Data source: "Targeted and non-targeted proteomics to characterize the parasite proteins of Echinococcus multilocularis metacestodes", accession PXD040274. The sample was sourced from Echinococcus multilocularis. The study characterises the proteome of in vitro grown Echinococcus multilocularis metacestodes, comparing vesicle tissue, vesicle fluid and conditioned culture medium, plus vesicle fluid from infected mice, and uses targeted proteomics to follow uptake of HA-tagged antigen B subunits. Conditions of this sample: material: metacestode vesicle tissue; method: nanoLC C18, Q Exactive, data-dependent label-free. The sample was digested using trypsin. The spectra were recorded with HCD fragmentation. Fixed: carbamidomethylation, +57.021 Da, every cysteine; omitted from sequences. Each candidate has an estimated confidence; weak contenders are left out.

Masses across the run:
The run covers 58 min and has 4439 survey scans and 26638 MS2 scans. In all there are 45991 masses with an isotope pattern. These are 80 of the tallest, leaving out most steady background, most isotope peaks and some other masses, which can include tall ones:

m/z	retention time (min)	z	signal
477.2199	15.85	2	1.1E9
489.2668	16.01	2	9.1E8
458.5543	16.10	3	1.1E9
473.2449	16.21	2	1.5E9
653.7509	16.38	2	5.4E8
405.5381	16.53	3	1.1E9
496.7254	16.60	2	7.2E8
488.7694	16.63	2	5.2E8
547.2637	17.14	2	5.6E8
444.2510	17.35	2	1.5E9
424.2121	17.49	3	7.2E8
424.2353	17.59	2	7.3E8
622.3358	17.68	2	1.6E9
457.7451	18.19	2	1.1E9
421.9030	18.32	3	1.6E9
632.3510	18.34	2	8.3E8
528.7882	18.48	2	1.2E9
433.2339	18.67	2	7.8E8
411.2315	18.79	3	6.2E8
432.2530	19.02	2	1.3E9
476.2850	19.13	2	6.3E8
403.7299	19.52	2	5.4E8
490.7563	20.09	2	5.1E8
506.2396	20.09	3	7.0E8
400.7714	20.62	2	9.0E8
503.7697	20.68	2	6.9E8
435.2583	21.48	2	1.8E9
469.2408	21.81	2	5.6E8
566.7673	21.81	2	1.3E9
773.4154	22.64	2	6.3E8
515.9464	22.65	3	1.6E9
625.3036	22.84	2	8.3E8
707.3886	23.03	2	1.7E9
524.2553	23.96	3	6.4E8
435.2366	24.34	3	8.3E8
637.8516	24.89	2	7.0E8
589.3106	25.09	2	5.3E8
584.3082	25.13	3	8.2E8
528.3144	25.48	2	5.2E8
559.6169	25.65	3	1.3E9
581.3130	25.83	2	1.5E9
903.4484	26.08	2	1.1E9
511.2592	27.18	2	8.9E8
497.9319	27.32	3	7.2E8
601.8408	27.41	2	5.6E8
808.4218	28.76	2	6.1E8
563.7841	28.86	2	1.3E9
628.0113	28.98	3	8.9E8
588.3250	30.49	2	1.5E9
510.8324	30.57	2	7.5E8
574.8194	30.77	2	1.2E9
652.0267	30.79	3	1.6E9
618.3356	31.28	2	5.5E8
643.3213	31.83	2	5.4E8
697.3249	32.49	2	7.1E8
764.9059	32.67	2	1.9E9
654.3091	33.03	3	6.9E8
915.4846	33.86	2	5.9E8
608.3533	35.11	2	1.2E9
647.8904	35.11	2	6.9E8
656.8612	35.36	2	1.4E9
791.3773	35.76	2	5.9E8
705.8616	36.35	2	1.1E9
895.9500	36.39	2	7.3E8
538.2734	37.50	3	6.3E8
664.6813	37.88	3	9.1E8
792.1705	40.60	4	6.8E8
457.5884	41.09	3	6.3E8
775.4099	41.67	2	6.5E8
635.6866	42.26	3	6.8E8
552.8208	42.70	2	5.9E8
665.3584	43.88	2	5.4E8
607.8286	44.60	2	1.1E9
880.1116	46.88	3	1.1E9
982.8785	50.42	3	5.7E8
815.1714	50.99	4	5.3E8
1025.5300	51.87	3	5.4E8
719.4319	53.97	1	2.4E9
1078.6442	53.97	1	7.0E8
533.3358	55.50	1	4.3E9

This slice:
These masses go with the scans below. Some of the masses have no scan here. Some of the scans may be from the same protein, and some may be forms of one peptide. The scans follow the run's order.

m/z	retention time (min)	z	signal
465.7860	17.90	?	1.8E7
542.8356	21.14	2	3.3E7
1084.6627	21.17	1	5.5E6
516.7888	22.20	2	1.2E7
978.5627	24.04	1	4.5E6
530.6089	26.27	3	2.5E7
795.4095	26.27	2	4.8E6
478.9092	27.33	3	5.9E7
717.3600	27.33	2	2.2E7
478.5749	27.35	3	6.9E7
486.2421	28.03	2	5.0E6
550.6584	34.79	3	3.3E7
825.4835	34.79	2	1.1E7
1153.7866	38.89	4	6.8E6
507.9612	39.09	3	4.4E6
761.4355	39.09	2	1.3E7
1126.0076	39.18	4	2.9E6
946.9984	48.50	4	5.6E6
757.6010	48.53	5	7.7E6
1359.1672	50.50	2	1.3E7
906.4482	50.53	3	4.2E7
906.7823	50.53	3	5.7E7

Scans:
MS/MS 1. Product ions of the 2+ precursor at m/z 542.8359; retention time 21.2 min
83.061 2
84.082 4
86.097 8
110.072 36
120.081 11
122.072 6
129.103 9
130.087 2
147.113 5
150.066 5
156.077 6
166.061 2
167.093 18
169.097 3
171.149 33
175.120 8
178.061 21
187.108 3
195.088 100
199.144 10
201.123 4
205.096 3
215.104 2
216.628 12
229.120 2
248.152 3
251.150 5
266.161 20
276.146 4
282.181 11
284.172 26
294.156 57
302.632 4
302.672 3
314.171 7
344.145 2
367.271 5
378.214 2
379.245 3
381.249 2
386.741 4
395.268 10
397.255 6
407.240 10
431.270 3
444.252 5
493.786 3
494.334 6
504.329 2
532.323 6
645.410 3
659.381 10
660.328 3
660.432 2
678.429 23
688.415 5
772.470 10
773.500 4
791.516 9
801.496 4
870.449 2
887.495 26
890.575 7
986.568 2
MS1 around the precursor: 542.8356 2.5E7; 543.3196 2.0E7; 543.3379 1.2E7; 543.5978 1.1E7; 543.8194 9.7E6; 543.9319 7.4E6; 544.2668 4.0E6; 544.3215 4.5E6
Marked peaks: y1 +K at 147.113 | y2 +H at 284.172 | y3 +I at 397.255 | y6 +PAL at 678.429 | y7 +L at 791.516 | y8 +V at 890.575 | b2 +GH at 195.088 | b3 +V at 294.156 | b4 +L at 407.240 | b7 +PAL at 688.415 | b8 +I at 801.496 | y1-H2O at 129.103 | y1-NH3 at 130.087 | y3-H2O at 379.245 | b3-H2O at 276.146 | a2 at 167.093 | a3 at 266.161 | a8 at 773.500 | PA internal at 169.097 | IH internal at 251.150 | LPA internal at 282.181 | VLPA internal at 381.249 | LPAL internal at 395.268 | PALIH internal at 532.323 | imm K-NH3 at 84.082 | imm L/I at 86.097 | imm H at 110.072
Possible identities: {"GHVLPALIHK": "99%"}
Source protein: GDP-L-fucose synthase (EmuJ_000476900, A0A068Y5G1)
Probably co-isolated: VVDLDLQKR [z=2] - y1 at 175.120 | b2 at 199.144 | b3 at 314.171 | y3 at 431.270 | y5 at 659.381 | y6 at 772.470 | y7 at 887.495 | y8 at 986.568

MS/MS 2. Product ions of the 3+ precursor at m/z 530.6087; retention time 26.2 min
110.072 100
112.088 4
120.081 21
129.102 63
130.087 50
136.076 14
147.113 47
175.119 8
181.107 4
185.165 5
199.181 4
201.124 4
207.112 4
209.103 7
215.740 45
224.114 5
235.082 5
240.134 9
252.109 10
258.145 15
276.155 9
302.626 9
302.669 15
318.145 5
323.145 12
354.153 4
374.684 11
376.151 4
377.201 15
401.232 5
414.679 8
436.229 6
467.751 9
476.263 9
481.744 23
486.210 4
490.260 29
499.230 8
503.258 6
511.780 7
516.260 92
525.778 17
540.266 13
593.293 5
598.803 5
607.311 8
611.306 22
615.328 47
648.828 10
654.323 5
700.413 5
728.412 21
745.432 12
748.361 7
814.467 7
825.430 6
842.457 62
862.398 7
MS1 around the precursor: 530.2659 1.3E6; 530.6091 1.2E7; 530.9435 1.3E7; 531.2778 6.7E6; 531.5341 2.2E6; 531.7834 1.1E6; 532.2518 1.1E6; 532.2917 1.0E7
Marked peaks: y1 +K at 147.113 | y2 +E at 276.155 | y3 +T at 377.201 | y4 +Y at 540.266 | y5 +A at 611.306 | y6 +H at 748.361 | y6(2+) at 374.684 | y7 +N at 862.398 | b3 +RMI at 401.232 | b4 +D at 516.260 | b5 +V at 615.328 | b6 +L at 728.412 | b7 +N at 842.457 | b8(2+) +H at 490.260 | b9(2+) +A at 525.778 | b10(2+) +Y at 607.311 | y1-H2O at 129.102 | y1-NH3 at 130.087 | y2-H2O at 258.145 | y5-H2O at 593.293 | b4-NH3 at 499.230 | b7-NH3 at 825.430 | b8-NH3(2+) at 481.744 | b10-NH3(2+) at 598.803 | b11-H2O(2+) at 648.828 | a6 at 700.413 | HA-CO internal at 181.107 | HA internal at 209.103 | NH-CO internal at 224.114 | NH internal at 252.109 | NHA internal at 323.145 | LNHA internal at 436.229 | NHAY internal at 486.210 | imm H at 110.072 | imm R-NH3 at 112.088 | imm Y at 136.076
Possible identities: {"RMIDVLNHAYTEK": "99%"}
Source protein: GDP-L-fucose synthase (EmuJ_000476900, A0A068Y5G1)

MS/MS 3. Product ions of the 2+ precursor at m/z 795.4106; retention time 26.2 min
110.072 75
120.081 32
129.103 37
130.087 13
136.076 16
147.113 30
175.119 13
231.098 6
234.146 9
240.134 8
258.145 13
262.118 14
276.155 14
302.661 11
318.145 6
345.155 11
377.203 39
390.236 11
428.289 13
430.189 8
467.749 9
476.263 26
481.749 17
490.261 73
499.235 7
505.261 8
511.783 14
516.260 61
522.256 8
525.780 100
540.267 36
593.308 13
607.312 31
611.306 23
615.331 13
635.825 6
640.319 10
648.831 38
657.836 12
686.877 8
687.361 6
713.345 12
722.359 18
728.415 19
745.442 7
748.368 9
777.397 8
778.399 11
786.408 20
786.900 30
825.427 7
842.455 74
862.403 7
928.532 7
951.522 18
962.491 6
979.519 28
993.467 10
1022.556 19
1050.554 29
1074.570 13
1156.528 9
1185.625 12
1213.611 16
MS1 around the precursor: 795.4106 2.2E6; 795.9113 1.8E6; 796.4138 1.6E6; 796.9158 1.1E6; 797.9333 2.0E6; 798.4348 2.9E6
Same neutral mass as scan 2, at another charge and at about the same time. Shared peaks include that scan's b10(2+), y1, y2, y3, y4, y5, y6 and y7.
Marked peaks: y1 +K at 147.113 | y2 +E at 276.155 | y3 +T at 377.203 | y4 +Y at 540.267 | y5 +A at 611.306 | y6 +H at 748.368 | y7 +N at 862.403 | y9 +VL at 1074.570 | b4 at 516.260 | b5 +V at 615.331 | b6 +L at 728.415 | b7 +N at 842.455 | b8 +H at 979.519 | b8(2+) at 490.261 | b9 +A at 1050.554 | b9(2+) at 525.780 | b10 +Y at 1213.611 | b10(2+) at 607.312 | b11(2+) +T at 657.836 | b12(2+) +E at 722.359 | y1-H2O at 129.103 | y1-NH3 at 130.087 | y2-H2O at 258.145 | y4-H2O at 522.256 | b4-NH3 at 499.235 | b7-NH3 at 825.427 | b8-NH3 at 962.491 | b8-NH3(2+) at 481.749 | b11-H2O(2+) at 648.831 | b12-H2O(2+) at 713.345 | a8 at 951.522 | a9 at 1022.556 | a10 at 1185.625 | precursor-H2O(2+) at 786.408 | precursor-NH3(2+) at 786.900 | TE internal at 231.098 | imm H at 110.072 | imm Y at 136.076
Possible identities: {"RMIDVLNHAYTEK": "99%"}
Source protein: GDP-L-fucose synthase (EmuJ_000476900, A0A068Y5G1)

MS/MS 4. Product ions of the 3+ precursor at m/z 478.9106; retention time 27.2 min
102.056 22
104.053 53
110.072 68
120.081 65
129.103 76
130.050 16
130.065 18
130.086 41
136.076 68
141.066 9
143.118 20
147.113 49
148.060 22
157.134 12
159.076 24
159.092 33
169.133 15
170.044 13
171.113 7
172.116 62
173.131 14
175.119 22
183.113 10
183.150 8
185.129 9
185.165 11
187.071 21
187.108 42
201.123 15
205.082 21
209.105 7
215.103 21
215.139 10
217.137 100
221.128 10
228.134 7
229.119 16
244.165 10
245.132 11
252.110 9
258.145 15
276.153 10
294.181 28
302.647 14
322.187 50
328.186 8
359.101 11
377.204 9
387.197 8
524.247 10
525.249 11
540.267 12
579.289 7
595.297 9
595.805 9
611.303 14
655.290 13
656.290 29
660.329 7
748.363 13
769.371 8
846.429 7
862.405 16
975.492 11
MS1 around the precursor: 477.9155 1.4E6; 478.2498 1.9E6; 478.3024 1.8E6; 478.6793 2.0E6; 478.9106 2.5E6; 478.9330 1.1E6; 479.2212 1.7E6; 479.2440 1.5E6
Marked peaks: y1 +K at 147.113 | y2 +E at 276.153 | y3 +T at 377.204 | y4 +Y at 540.267 | y5 +A at 611.303 | y6 +H at 748.363 | y7 +N at 862.405 | y8 +L at 975.492 | y10(2+) +DV at 595.297 | b2 +MI at 245.132 | y1-H2O at 129.103 | y1-NH3 at 130.086 | y2-H2O at 258.145 | a2 at 217.137 | IDV internal at 328.186 | imm E at 102.056 | imm M at 104.053 | imm H at 110.072 | imm Y at 136.076
Possible identities: {"MIDVLNHAYTEK at M+1": "99%"}
Source protein: GDP-L-fucose synthase (EmuJ_000476900, A0A068Y5G1)

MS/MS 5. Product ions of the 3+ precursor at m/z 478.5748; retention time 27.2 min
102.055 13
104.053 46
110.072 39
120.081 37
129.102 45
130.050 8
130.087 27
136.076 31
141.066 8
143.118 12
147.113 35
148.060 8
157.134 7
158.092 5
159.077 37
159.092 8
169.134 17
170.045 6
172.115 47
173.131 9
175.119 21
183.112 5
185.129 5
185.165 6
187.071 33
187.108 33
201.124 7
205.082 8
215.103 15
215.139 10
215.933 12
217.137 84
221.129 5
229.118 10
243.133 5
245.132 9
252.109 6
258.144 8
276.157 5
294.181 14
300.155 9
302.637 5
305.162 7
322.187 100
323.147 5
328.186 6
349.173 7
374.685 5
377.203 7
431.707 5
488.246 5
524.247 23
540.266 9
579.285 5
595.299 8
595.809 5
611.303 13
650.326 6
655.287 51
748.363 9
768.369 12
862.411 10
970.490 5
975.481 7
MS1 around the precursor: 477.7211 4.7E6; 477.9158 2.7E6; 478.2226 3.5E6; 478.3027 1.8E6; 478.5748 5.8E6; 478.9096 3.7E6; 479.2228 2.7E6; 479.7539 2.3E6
Against scan 2, this peptide measures about 156.10 Da lighter. The peaks in common include scan 2's y1, y2, y3, y4, y5, y6, y6(2+) and y7. Shifted by that mass: that scan's b3 to 245.132 (b2 here).
Marked peaks: y1 +K at 147.113 | y2 +E at 276.157 | y3 +T at 377.203 | y4 +Y at 540.266 | y5 +A at 611.303 | y6 +H at 748.363 | y6(2+) at 374.685 | y7 +N at 862.411 | y7(2+) at 431.707 | y8(2+) +L at 488.246 | y10(2+) +DV at 595.299 | b2 +MI at 245.132 | y1-H2O at 129.102 | y1-NH3 at 130.087 | y2-H2O at 258.144 | a2 at 217.137 | NHA internal at 323.147 | IDV internal at 328.186 | imm E at 102.055 | imm M at 104.053 | imm H at 110.072 | imm Y at 136.076
Possible identities: {"MIDVLNHAYTEK": "99%"}
Source protein: GDP-L-fucose synthase (EmuJ_000476900, A0A068Y5G1)

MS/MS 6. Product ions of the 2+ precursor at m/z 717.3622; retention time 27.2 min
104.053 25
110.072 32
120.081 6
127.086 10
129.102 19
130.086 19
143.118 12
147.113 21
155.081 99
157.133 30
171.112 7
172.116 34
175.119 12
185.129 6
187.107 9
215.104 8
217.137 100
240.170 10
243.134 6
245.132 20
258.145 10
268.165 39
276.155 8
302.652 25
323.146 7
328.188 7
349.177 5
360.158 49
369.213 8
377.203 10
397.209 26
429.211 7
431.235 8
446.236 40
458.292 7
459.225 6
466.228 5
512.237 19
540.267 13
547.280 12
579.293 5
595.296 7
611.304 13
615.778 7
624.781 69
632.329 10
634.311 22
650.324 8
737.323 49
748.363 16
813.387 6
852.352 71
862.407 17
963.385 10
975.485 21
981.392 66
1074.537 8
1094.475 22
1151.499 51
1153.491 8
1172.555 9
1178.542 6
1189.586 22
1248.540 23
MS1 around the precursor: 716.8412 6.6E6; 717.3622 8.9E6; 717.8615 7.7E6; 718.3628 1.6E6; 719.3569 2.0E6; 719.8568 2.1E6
The same neutral mass as scan 5, at another charge and at about the same time. Recurring here: scan 5's y1, y2, y3, y4, y5, y6, y7 and y10(2+).
Marked peaks: y1 +K at 147.113 | y2 +E at 276.155 | y3 +T at 377.203 | y4 +Y at 540.267 | y5 +A at 611.304 | y6 +H at 748.363 | y7 +N at 862.407 | y8 +L at 975.485 | y10 +DV at 1189.586 | y10(2+) at 595.296 | b2 +MI at 245.132 | b3 +D at 360.158 | b4 +V at 459.225 | y1-H2O at 129.102 | y1-NH3 at 130.086 | y2-H2O at 258.145 | y10-NH3 at 1172.555 | a2 at 217.137 | a4 at 431.235 | NHA internal at 323.146 | IDV internal at 328.188 | imm M at 104.053 | imm H at 110.072
Possible identities: {"MIDVLNHAYTEK": "99%"}
Source protein: GDP-L-fucose synthase (EmuJ_000476900, A0A068Y5G1)

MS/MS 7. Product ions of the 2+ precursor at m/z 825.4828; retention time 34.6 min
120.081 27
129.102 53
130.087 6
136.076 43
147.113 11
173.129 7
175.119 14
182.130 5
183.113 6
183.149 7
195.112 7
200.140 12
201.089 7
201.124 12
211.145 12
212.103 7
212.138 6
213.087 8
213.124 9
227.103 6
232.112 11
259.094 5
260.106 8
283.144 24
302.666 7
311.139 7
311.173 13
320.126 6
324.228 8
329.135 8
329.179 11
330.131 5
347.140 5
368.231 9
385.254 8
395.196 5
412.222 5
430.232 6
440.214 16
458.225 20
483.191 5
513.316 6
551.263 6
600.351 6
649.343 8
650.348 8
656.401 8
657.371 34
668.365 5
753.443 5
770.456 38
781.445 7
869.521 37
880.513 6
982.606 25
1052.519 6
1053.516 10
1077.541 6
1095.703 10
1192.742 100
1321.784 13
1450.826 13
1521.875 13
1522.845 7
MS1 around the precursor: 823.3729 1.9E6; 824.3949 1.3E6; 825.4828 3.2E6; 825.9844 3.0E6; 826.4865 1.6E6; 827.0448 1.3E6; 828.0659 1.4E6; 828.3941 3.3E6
Marked peaks: y1 +R at 175.119 | y3 +PL at 385.254 | y5 +GA at 513.316 | y6 +S at 600.351 | y7 +G at 657.371 | y8 +L at 770.456 | y9 +V at 869.521 | y10 +L at 982.606 | y12 +PL at 1192.742 | y13 +E at 1321.784 | y14 +E at 1450.826 | y15 +A at 1521.875 | b2 +KA at 200.140 | b3 +E at 329.179 | b4 +E at 458.225 | b6 +PL at 668.365 | b7 +L at 781.445 | b8 +V at 880.513 | y3-NH3 at 368.231 | b2-H2O at 182.130 | b2-NH3 at 183.113 | b3-H2O at 311.173 | b4-H2O at 440.214 | b6-H2O at 650.348 | a4 at 430.232 | PL-CO internal at 183.149 | AE internal at 201.089 | PL internal at 211.145 | EP internal at 227.103 | EE internal at 259.094 | PLL internal at 324.228 | AEE internal at 330.131
Possible identities: {"KAEEPLLVLGSGAPLR": "99%"}
Source protein: GDP-L-fucose synthase (EmuJ_000476900, A0A068Y5G1)

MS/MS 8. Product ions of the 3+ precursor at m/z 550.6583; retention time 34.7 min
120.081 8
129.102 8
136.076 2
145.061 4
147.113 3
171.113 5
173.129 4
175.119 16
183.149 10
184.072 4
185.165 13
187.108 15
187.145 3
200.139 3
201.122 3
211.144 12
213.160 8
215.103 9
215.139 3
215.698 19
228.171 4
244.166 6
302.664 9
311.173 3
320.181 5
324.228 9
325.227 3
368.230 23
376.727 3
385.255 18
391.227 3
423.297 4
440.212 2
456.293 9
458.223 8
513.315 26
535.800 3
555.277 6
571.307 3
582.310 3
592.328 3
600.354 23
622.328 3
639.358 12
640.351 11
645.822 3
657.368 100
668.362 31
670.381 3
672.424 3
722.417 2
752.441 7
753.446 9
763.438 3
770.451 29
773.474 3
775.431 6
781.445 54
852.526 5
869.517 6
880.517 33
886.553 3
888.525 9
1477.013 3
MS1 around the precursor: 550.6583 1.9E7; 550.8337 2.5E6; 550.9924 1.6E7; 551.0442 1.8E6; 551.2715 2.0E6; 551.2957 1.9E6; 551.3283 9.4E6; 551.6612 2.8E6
The same neutral mass as scan 7, in a different charge state and at about the same time. The peaks in common include that scan's b7, b8, y1, y3, y5, y7, y8 and y9.
Marked peaks: y1 +R at 175.119 | y3 +PL at 385.255 | y4 +A at 456.293 | y5 +G at 513.315 | y7 +GS at 657.368 | y8 +L at 770.451 | y9 +V at 869.517 | b2 +KA at 200.139 | b4 +EE at 458.223 | b5 +P at 555.277 | b6 +L at 668.362 | b7 +L at 781.445 | b7(2+) at 391.227 | b8 +V at 880.517 | y3-NH3 at 368.230 | y7-H2O at 639.358 | y7-H2O(2+) at 320.181 | y8-H2O at 752.441 | y8-H2O(2+) at 376.727 | b3-H2O at 311.173 | b4-H2O at 440.212 | b7-H2O at 763.438 | a7 at 753.446 | GS internal at 145.061 | LG internal at 171.113 | PL-CO internal at 183.149 | LV-CO internal at 185.165 | PL internal at 211.144 | LV internal at 213.160 | PLL internal at 324.228 | PLLV internal at 423.297
Possible identities: {"KAEEPLLVLGSGAPLR": "99%"}
Source protein: GDP-L-fucose synthase (EmuJ_000476900, A0A068Y5G1)

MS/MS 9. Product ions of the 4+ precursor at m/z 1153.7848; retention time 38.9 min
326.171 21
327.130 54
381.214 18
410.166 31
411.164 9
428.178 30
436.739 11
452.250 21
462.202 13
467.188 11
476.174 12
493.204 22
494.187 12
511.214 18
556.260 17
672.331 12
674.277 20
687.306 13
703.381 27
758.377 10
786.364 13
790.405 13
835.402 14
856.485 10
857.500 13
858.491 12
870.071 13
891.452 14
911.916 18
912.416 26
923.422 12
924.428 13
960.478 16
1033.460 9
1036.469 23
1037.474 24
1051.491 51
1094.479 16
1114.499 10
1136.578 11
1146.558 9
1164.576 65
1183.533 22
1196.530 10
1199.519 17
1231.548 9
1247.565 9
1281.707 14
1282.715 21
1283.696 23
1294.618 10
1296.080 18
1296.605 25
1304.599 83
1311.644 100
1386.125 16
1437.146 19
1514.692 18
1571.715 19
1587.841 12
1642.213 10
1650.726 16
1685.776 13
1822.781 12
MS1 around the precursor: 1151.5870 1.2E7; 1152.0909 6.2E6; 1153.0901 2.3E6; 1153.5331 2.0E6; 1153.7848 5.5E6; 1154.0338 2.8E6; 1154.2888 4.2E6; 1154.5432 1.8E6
Marked peaks: y3 +YAK at 381.214 | y4 +A at 452.250 | y6 +GY at 672.331 | y7 +Y at 835.402 | y9 +SN at 1036.469 | y10 +F at 1183.533 | y13 +PPH at 1514.692 | y14 +G at 1571.715 | y14(2+) at 786.364 | y15 +N at 1685.776 | y16(2+) +H at 911.916 | y21(2+) at 1199.519 | y23(2+) +PI at 1304.599 | y23(3+) at 870.071 | y24(2+) +Y at 1386.125 | y24(3+) at 924.428 | b6 at 703.381 | b7 +S at 790.405 | b8 +T at 891.452 | b9 +C at 1051.491 | b10 +I at 1164.576 | b11 +F at 1311.644 | y22-NH3(2+) at 1247.565 | y23-NH3(2+) at 1296.080 | b9-H2O at 1033.460 | b10-H2O at 1146.558 | b11-NH3 at 1294.618 | a10 at 1136.578 | PID internal at 326.171 | PDN internal at 327.130 | PDNT internal at 428.178 | TISC internal at 462.202 | PIDET internal at 556.260 | y16(2+) iso1 at 912.416 | y9 iso1 at 1037.474
Possible identities: {"KTISCLSTCIFPDNTTYPIDETMVHNGPPHFSNYGYAYAK at M+2": "65%", "KTISCLSTCIFPDN(+0.98)TTYPIDETMVHNGPPHFSNYGYAYAK at M+1": "20%"}
Source protein: GDP-L-fucose synthase (EmuJ_000476900, A0A068Y5G1)

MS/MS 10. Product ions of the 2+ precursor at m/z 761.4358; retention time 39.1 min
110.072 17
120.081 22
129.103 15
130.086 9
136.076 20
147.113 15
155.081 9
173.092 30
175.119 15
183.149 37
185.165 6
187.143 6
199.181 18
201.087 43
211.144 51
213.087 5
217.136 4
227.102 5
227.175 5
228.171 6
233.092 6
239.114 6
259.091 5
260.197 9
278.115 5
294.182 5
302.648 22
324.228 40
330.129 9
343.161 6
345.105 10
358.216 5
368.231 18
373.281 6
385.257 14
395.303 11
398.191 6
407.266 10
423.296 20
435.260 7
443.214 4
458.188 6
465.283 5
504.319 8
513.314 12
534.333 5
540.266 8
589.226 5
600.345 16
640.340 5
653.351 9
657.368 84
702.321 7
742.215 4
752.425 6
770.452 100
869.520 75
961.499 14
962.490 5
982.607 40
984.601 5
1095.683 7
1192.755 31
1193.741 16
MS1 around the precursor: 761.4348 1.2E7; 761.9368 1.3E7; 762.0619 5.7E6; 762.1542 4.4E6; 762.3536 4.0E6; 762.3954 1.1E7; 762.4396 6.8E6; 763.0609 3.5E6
Compared with scan 7, this peptide measures about 128.09 Da lighter. Recurring here: scan 7's y1, y3, y5, y6, y7, y8, y9 and y10. Shifted by that mass: scan 7's b3 to 201.087 (b2 here), b4 to 330.129 (b3 here), b6 to 540.266 (b5 here), b7 to 653.351 (b6 here), b8 to 752.425 (b7 here).
Marked peaks: y1 +R at 175.119 | y3 +PL at 385.257 | y5 +GA at 513.314 | y6 +S at 600.345 | y7 +G at 657.368 | y8 +L at 770.452 | y9 +V at 869.520 | y9(2+) at 435.260 | y10 +L at 982.607 | y11 +L at 1095.683 | b2 +AE at 201.087 | b3 +E at 330.129 | b5 +PL at 540.266 | b6 +L at 653.351 | b7 +V at 752.425 | y3-NH3 at 368.231 | y7-NH3 at 640.340 | a2 at 173.092 | PL-CO internal at 183.149 | PL internal at 211.144 | EP internal at 227.102 | EE internal at 259.091 | PLL internal at 324.228 | PLLV internal at 423.296
Possible identities: {"AEEPLLVLGSGAPLR": "99%"}
Source protein: GDP-L-fucose synthase (EmuJ_000476900, A0A068Y5G1)
Probably co-isolated: IITHPNFNGNTLDNDIMLIK [z=3] - y1 at 147.113 | b2 at 227.175 | y2 at 260.197 | y3 at 373.281 | b4 at 465.283 | y4 at 504.319 | y8 at 961.499

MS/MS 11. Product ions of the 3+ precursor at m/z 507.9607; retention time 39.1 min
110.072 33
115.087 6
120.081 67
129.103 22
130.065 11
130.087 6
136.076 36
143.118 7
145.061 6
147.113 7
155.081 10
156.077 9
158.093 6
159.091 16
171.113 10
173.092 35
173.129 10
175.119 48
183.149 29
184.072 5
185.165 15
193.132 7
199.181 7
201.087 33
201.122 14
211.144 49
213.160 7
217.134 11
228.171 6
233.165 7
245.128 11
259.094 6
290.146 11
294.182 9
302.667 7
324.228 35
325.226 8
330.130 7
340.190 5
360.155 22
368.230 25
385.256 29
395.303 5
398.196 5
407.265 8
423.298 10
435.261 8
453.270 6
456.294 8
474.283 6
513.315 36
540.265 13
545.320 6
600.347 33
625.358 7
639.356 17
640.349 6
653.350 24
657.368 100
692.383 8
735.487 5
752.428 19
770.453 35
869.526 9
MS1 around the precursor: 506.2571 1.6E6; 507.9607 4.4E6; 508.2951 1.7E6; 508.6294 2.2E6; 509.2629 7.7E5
Same neutral mass as scan 10, at another charge and at about the same time. The peaks in common include scan 10's y1, y3, y5, y6, y7, y8, y9 and y9(2+).
Marked peaks: y1 +R at 175.119 | y3 +PL at 385.256 | y3(2+) at 193.132 | y4 +A at 456.294 | y5 +G at 513.315 | y6 +S at 600.347 | y7 +G at 657.368 | y8 +L at 770.453 | y9 +V at 869.526 | y9(2+) at 435.261 | b2 +AE at 201.087 | b3 +E at 330.130 | b5 +PL at 540.265 | b6 +L at 653.350 | y1-NH3 at 158.093 | y3-NH3 at 368.230 | y7-H2O at 639.356 | a2 at 173.092 | a6 at 625.358 | LG-CO internal at 143.118 | GS internal at 145.061 | LG internal at 171.113 | PL-CO internal at 183.149 | LV-CO internal at 185.165 | PL internal at 211.144 | LV internal at 213.160 | EE internal at 259.094 | PLL internal at 324.228 | PLLV internal at 423.298 | EPLL internal at 453.270
Possible identities: {"AEEPLLVLGSGAPLR": "99%"}
Source protein: GDP-L-fucose synthase (EmuJ_000476900, A0A068Y5G1)

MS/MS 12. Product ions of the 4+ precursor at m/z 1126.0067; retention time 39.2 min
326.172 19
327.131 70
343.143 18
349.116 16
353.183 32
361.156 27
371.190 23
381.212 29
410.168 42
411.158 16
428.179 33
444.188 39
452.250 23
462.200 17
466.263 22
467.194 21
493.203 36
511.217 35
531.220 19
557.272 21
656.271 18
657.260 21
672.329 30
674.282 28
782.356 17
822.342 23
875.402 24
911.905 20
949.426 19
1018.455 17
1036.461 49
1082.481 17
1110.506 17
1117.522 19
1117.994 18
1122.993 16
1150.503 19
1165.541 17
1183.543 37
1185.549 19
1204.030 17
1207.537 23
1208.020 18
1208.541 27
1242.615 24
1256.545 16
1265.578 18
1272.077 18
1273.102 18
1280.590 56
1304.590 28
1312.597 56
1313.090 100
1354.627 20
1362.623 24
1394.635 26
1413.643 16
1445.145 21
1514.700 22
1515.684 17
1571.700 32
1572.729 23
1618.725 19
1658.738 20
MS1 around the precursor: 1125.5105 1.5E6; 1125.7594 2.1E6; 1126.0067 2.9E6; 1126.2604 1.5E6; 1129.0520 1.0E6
Marked peaks: y3 +YAK at 381.212 | y4 +A at 452.250 | y6 +GY at 672.329 | y8 +NY at 949.426 | y13 at 1514.700 | y14 +G at 1571.700 | y20(2+) at 1150.503 | y21(2+) +D at 1208.020 | y23(2+) +PI at 1313.090 | y24(2+) +Y at 1394.635 | y25(2+) +T at 1445.145 | b4 at 462.200 | b9 at 1036.461 | b10 +F at 1183.543 | b11 +P at 1280.590 | b29(2+) at 1658.738 | y23-NH3(2+) at 1304.590 | y24-CH4SO(2+) at 1362.623 | b4-H2O at 444.188 | b5-H2O at 557.272 | b9-H2O at 1018.455 | b10-H2O at 1165.541 | PID internal at 326.172 | PDN internal at 327.131 | ISC-H2O internal at 343.143 | STC internal at 349.116 | ISC internal at 361.156 | PDNT internal at 428.179
Possible identities: {"TISCLSTCIFPDNTTYPIDETM(+15.99)VHN(+0.98)GPPHFSNYGYAYAK at M+2": "80%", "TISCLSTCIFPDNTTYPIDETM(+15.99)VHNGPPHFSN(+0.98)YGYAYAK at M+2": "5%"}
Source protein: GDP-L-fucose synthase (EmuJ_000476900, A0A068Y5G1)

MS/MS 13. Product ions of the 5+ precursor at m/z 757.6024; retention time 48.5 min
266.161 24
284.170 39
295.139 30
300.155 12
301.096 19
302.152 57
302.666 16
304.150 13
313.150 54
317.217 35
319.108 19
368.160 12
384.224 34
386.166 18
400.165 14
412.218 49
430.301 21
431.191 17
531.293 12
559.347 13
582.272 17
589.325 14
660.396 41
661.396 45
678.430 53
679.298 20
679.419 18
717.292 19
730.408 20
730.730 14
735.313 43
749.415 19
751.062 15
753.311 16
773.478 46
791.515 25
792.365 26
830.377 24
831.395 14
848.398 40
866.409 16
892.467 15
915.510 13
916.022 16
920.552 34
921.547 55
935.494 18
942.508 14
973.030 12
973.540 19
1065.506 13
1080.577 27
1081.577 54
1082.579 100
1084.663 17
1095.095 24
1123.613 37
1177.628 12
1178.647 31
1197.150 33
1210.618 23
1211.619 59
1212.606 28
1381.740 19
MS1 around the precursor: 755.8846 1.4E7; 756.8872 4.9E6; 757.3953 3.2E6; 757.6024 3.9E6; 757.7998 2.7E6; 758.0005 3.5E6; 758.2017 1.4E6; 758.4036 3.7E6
Marked peaks: y2 +HK at 284.170 | y6 at 678.430 | y7 +L at 791.515 | y10 +GHV at 1084.663 | y16(2+) at 915.510 | y17(2+) +D at 973.030 | y19(2+) +PF at 1095.095 | y19(3+) at 730.408 | y20(2+) +G at 1123.613 | y20(3+) at 749.415 | y21(2+) +F at 1197.150 | y25(3+) at 935.494 | b3 +CGT at 319.108 | b7 at 753.311 | b8 +I at 866.409 | y2-H2O at 266.161 | y6-NH3 at 661.396 | b3-H2O at 301.096 | b4-H2O at 400.165 | b7-H2O at 735.313 | b8-H2O at 848.398 | PTN-H2O internal at 295.139 | FGP internal at 302.152 | PTN internal at 313.150 | PTNV internal at 412.218 | y17(2+) iso1 at 973.540
Possible identities: {"CGTVFTSIIPTNVFGPFDNFNLEKGHVLPALIHK at M+1": "85%", "anything else": "15%"}
Source protein: GDP-L-fucose synthase (EmuJ_000476900, A0A068Y5G1)

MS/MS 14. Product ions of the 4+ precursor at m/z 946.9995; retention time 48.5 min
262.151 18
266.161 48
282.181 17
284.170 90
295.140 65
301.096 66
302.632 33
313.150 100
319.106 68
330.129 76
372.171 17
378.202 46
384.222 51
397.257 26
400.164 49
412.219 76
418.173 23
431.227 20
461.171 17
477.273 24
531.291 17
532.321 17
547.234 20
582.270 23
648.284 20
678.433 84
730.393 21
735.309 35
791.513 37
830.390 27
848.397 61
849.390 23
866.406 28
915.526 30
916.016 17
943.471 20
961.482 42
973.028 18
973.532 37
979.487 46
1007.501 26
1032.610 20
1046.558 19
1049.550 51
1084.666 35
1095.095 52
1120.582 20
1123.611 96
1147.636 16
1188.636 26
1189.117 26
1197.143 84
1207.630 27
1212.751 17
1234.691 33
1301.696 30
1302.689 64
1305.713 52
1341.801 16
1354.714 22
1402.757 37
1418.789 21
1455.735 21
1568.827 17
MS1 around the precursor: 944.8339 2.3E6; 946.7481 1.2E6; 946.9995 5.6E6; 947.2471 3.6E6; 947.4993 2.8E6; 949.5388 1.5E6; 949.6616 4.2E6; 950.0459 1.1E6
Marked peaks: y2 +HK at 284.170 | y3 +I at 397.257 | y6 +PAL at 678.433 | y7 +L at 791.513 | y10 +GHV at 1084.666 | y11 +K at 1212.751 | y12 +E at 1341.801 | y16(2+) at 915.526 | y17(2+) +D at 973.028 | y18(2+) +F at 1046.558 | y19(2+) +P at 1095.095 | y19(3+) at 730.393 | y20(2+) +G at 1123.611 | y21(2+) +F at 1197.143 | y25(2+) at 1402.757 | b3 +CGT at 319.106 | b4 +V at 418.173 | b8 at 866.406 | b9 +I at 979.487 | y2-H2O at 266.161 | y21-NH3(2+) at 1188.636 | b3-H2O at 301.096 | b4-H2O at 400.164 | b5-H2O at 547.234 | b6-H2O at 648.284 | b7-H2O at 735.309 | b8-H2O at 848.397 | b9-H2O at 961.482 | LPA internal at 282.181 | PTN-H2O internal at 295.140 | PTN internal at 313.150 | PTNV internal at 412.219 | PALIH internal at 532.321 | y17(2+) iso1 at 973.532
Possible identities: {"CGTVFTSIIPTNVFGPFDNFNLEKGHVLPALIHK at M+2": "90%", "CGTVFTSIIPTN(+0.98)VFGPFDNFNLEKGHVLPALIHK at M+1": "10%"}
Source protein: GDP-L-fucose synthase (EmuJ_000476900, A0A068Y5G1)

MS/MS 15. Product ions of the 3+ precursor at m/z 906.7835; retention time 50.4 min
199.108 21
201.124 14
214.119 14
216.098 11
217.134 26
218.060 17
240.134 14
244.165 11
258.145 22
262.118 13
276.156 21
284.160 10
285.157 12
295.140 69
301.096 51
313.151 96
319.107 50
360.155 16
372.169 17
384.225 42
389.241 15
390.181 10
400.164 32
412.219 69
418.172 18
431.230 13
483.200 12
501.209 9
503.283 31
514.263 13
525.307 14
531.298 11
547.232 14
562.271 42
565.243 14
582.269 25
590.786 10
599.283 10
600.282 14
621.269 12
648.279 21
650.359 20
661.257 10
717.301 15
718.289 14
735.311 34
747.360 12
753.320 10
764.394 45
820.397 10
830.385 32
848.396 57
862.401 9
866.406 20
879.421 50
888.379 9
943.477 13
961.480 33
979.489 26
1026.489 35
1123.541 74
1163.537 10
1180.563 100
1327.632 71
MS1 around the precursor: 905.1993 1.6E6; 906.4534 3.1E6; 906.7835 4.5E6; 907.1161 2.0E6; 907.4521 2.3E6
Marked peaks: y2 +EK at 276.156 | y3 +L at 389.241 | y4 +N at 503.283 | y5 +F at 650.359 | y6 +N at 764.394 | y7 +D at 879.421 | y8 +F at 1026.489 | y9 +P at 1123.541 | y9(2+) at 562.271 | y10 +G at 1180.563 | y10(2+) at 590.786 | y11 +F at 1327.632 | b2 +CG at 218.060 | b3 +T at 319.107 | b4 +V at 418.172 | b5 +F at 565.243 | b7 +TS at 753.320 | b8 +I at 866.406 | b9 +I at 979.489 | y2-H2O at 258.145 | y6-NH3 at 747.360 | y7-NH3 at 862.401 | y10-NH3 at 1163.537 | y10-NH3(2+) at 582.269 | b3-H2O at 301.096 | b4-H2O at 400.164 | b5-H2O at 547.232 | b6-H2O at 648.279 | b7-H2O at 735.311 | b8-H2O at 848.396 | b9-H2O at 961.480 | a4 at 390.181 | PT internal at 199.108 | TV internal at 201.124 | NV internal at 214.119 | TN internal at 216.098 | NF internal at 262.118 | PTN-H2O internal at 295.140 | PTN internal at 313.151 | PFD internal at 360.155 | PTNV internal at 412.219 | PFDNF internal at 621.269
Possible identities: {"CGTVFTSIIPTNVFGPFDNFNLEK at M+1": "98%"}
Source protein: GDP-L-fucose synthase (EmuJ_000476900, A0A068Y5G1)

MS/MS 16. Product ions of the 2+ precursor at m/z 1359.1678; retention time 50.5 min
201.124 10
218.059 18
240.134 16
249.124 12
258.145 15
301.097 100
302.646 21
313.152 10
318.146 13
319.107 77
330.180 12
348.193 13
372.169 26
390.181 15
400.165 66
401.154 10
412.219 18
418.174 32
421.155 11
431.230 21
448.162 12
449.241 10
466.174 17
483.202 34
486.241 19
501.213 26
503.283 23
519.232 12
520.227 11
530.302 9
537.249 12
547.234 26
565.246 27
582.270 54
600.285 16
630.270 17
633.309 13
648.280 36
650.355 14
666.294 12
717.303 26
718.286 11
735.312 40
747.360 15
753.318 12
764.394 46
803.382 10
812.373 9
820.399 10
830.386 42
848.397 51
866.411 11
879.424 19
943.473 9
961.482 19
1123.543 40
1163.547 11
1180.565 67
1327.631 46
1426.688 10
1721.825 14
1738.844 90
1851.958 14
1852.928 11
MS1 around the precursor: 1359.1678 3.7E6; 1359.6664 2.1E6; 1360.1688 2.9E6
Marked peaks: y4 at 503.283 | y5 +F at 650.355 | y6 +N at 764.394 | y7 +D at 879.424 | y9 +PF at 1123.543 | y10 +G at 1180.565 | y11 +F at 1327.631 | y12 +V at 1426.688 | y15 +PTN at 1738.844 | b2 +CG at 218.059 | b3 +T at 319.107 | b4 +V at 418.174 | b5 +F at 565.246 | b6 +T at 666.294 | b7 +S at 753.318 | b8 +I at 866.411 | y2-H2O at 258.145 | y6-NH3 at 747.360 | y10-NH3 at 1163.547 | y15-NH3 at 1721.825 | b3-H2O at 301.097 | b4-H2O at 400.165 | b5-H2O at 547.234 | b6-H2O at 648.280 | b7-H2O at 735.312 | b8-H2O at 848.397 | b9-H2O at 961.482 | a4 at 390.181 | a5 at 537.249 | TV internal at 201.124 | FT internal at 249.124 | PTN internal at 313.152 | TVF-H2O internal at 330.180 | TVF internal at 348.193 | PTNV internal at 412.219 | TVFT internal at 449.241
Possible identities: {"CGTVFTSIIPTNVFGPFDNFNLEK": "99%"}
Source protein: GDP-L-fucose synthase (EmuJ_000476900, A0A068Y5G1)

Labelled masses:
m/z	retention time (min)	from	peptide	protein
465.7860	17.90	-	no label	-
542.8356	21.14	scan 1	GHVLPALIHK	GDP-L-fucose synthase (A0A068Y5G1)
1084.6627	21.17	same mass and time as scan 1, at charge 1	GHVLPALIHK	GDP-L-fucose synthase (A0A068Y5G1)
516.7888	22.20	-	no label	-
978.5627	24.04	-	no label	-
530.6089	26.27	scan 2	RMIDVLNHAYTEK	GDP-L-fucose synthase (A0A068Y5G1)
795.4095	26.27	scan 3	RMIDVLNHAYTEK	GDP-L-fucose synthase (A0A068Y5G1)
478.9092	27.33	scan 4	MIDVLNHAYTEK at M+1	GDP-L-fucose synthase (A0A068Y5G1)
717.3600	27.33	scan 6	MIDVLNHAYTEK	GDP-L-fucose synthase (A0A068Y5G1)
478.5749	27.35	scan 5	MIDVLNHAYTEK	GDP-L-fucose synthase (A0A068Y5G1)
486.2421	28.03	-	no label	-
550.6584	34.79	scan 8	KAEEPLLVLGSGAPLR	GDP-L-fucose synthase (A0A068Y5G1)
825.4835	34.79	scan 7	KAEEPLLVLGSGAPLR	GDP-L-fucose synthase (A0A068Y5G1)
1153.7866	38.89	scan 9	KTISCLSTCIFPDNTTYPIDETMVHNGPPHFSNYGYAYAK at M+2 (uncertain)	GDP-L-fucose synthase (A0A068Y5G1)
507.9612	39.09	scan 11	AEEPLLVLGSGAPLR	GDP-L-fucose synthase (A0A068Y5G1)
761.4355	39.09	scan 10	AEEPLLVLGSGAPLR	GDP-L-fucose synthase (A0A068Y5G1)
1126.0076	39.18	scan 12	TISCLSTCIFPDNTTYPIDETM(+15.99)VHN(+0.98)GPPHFSNYGYAYAK at M+2 (uncertain)	GDP-L-fucose synthase (A0A068Y5G1)
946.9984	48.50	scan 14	CGTVFTSIIPTNVFGPFDNFNLEKGHVLPALIHK at M+2	GDP-L-fucose synthase (A0A068Y5G1)
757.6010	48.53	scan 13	CGTVFTSIIPTNVFGPFDNFNLEKGHVLPALIHK at M+1	GDP-L-fucose synthase (A0A068Y5G1)
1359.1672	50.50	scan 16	CGTVFTSIIPTNVFGPFDNFNLEK	GDP-L-fucose synthase (A0A068Y5G1)
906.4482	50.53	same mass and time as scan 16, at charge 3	CGTVFTSIIPTNVFGPFDNFNLEK	GDP-L-fucose synthase (A0A068Y5G1)
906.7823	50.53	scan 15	CGTVFTSIIPTNVFGPFDNFNLEK at M+1	GDP-L-fucose synthase (A0A068Y5G1)

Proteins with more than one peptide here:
- Scans 1, 2, 3, 4, 5, 6, 7, 8, 9, 10, 11, 12, 13, 14, 15 and 16: 9 peptides of GDP-L-fucose synthase (EmuJ_000476900, A0A068Y5G1). These scans cover residues 123-209 and 215-230 of its 397 residues.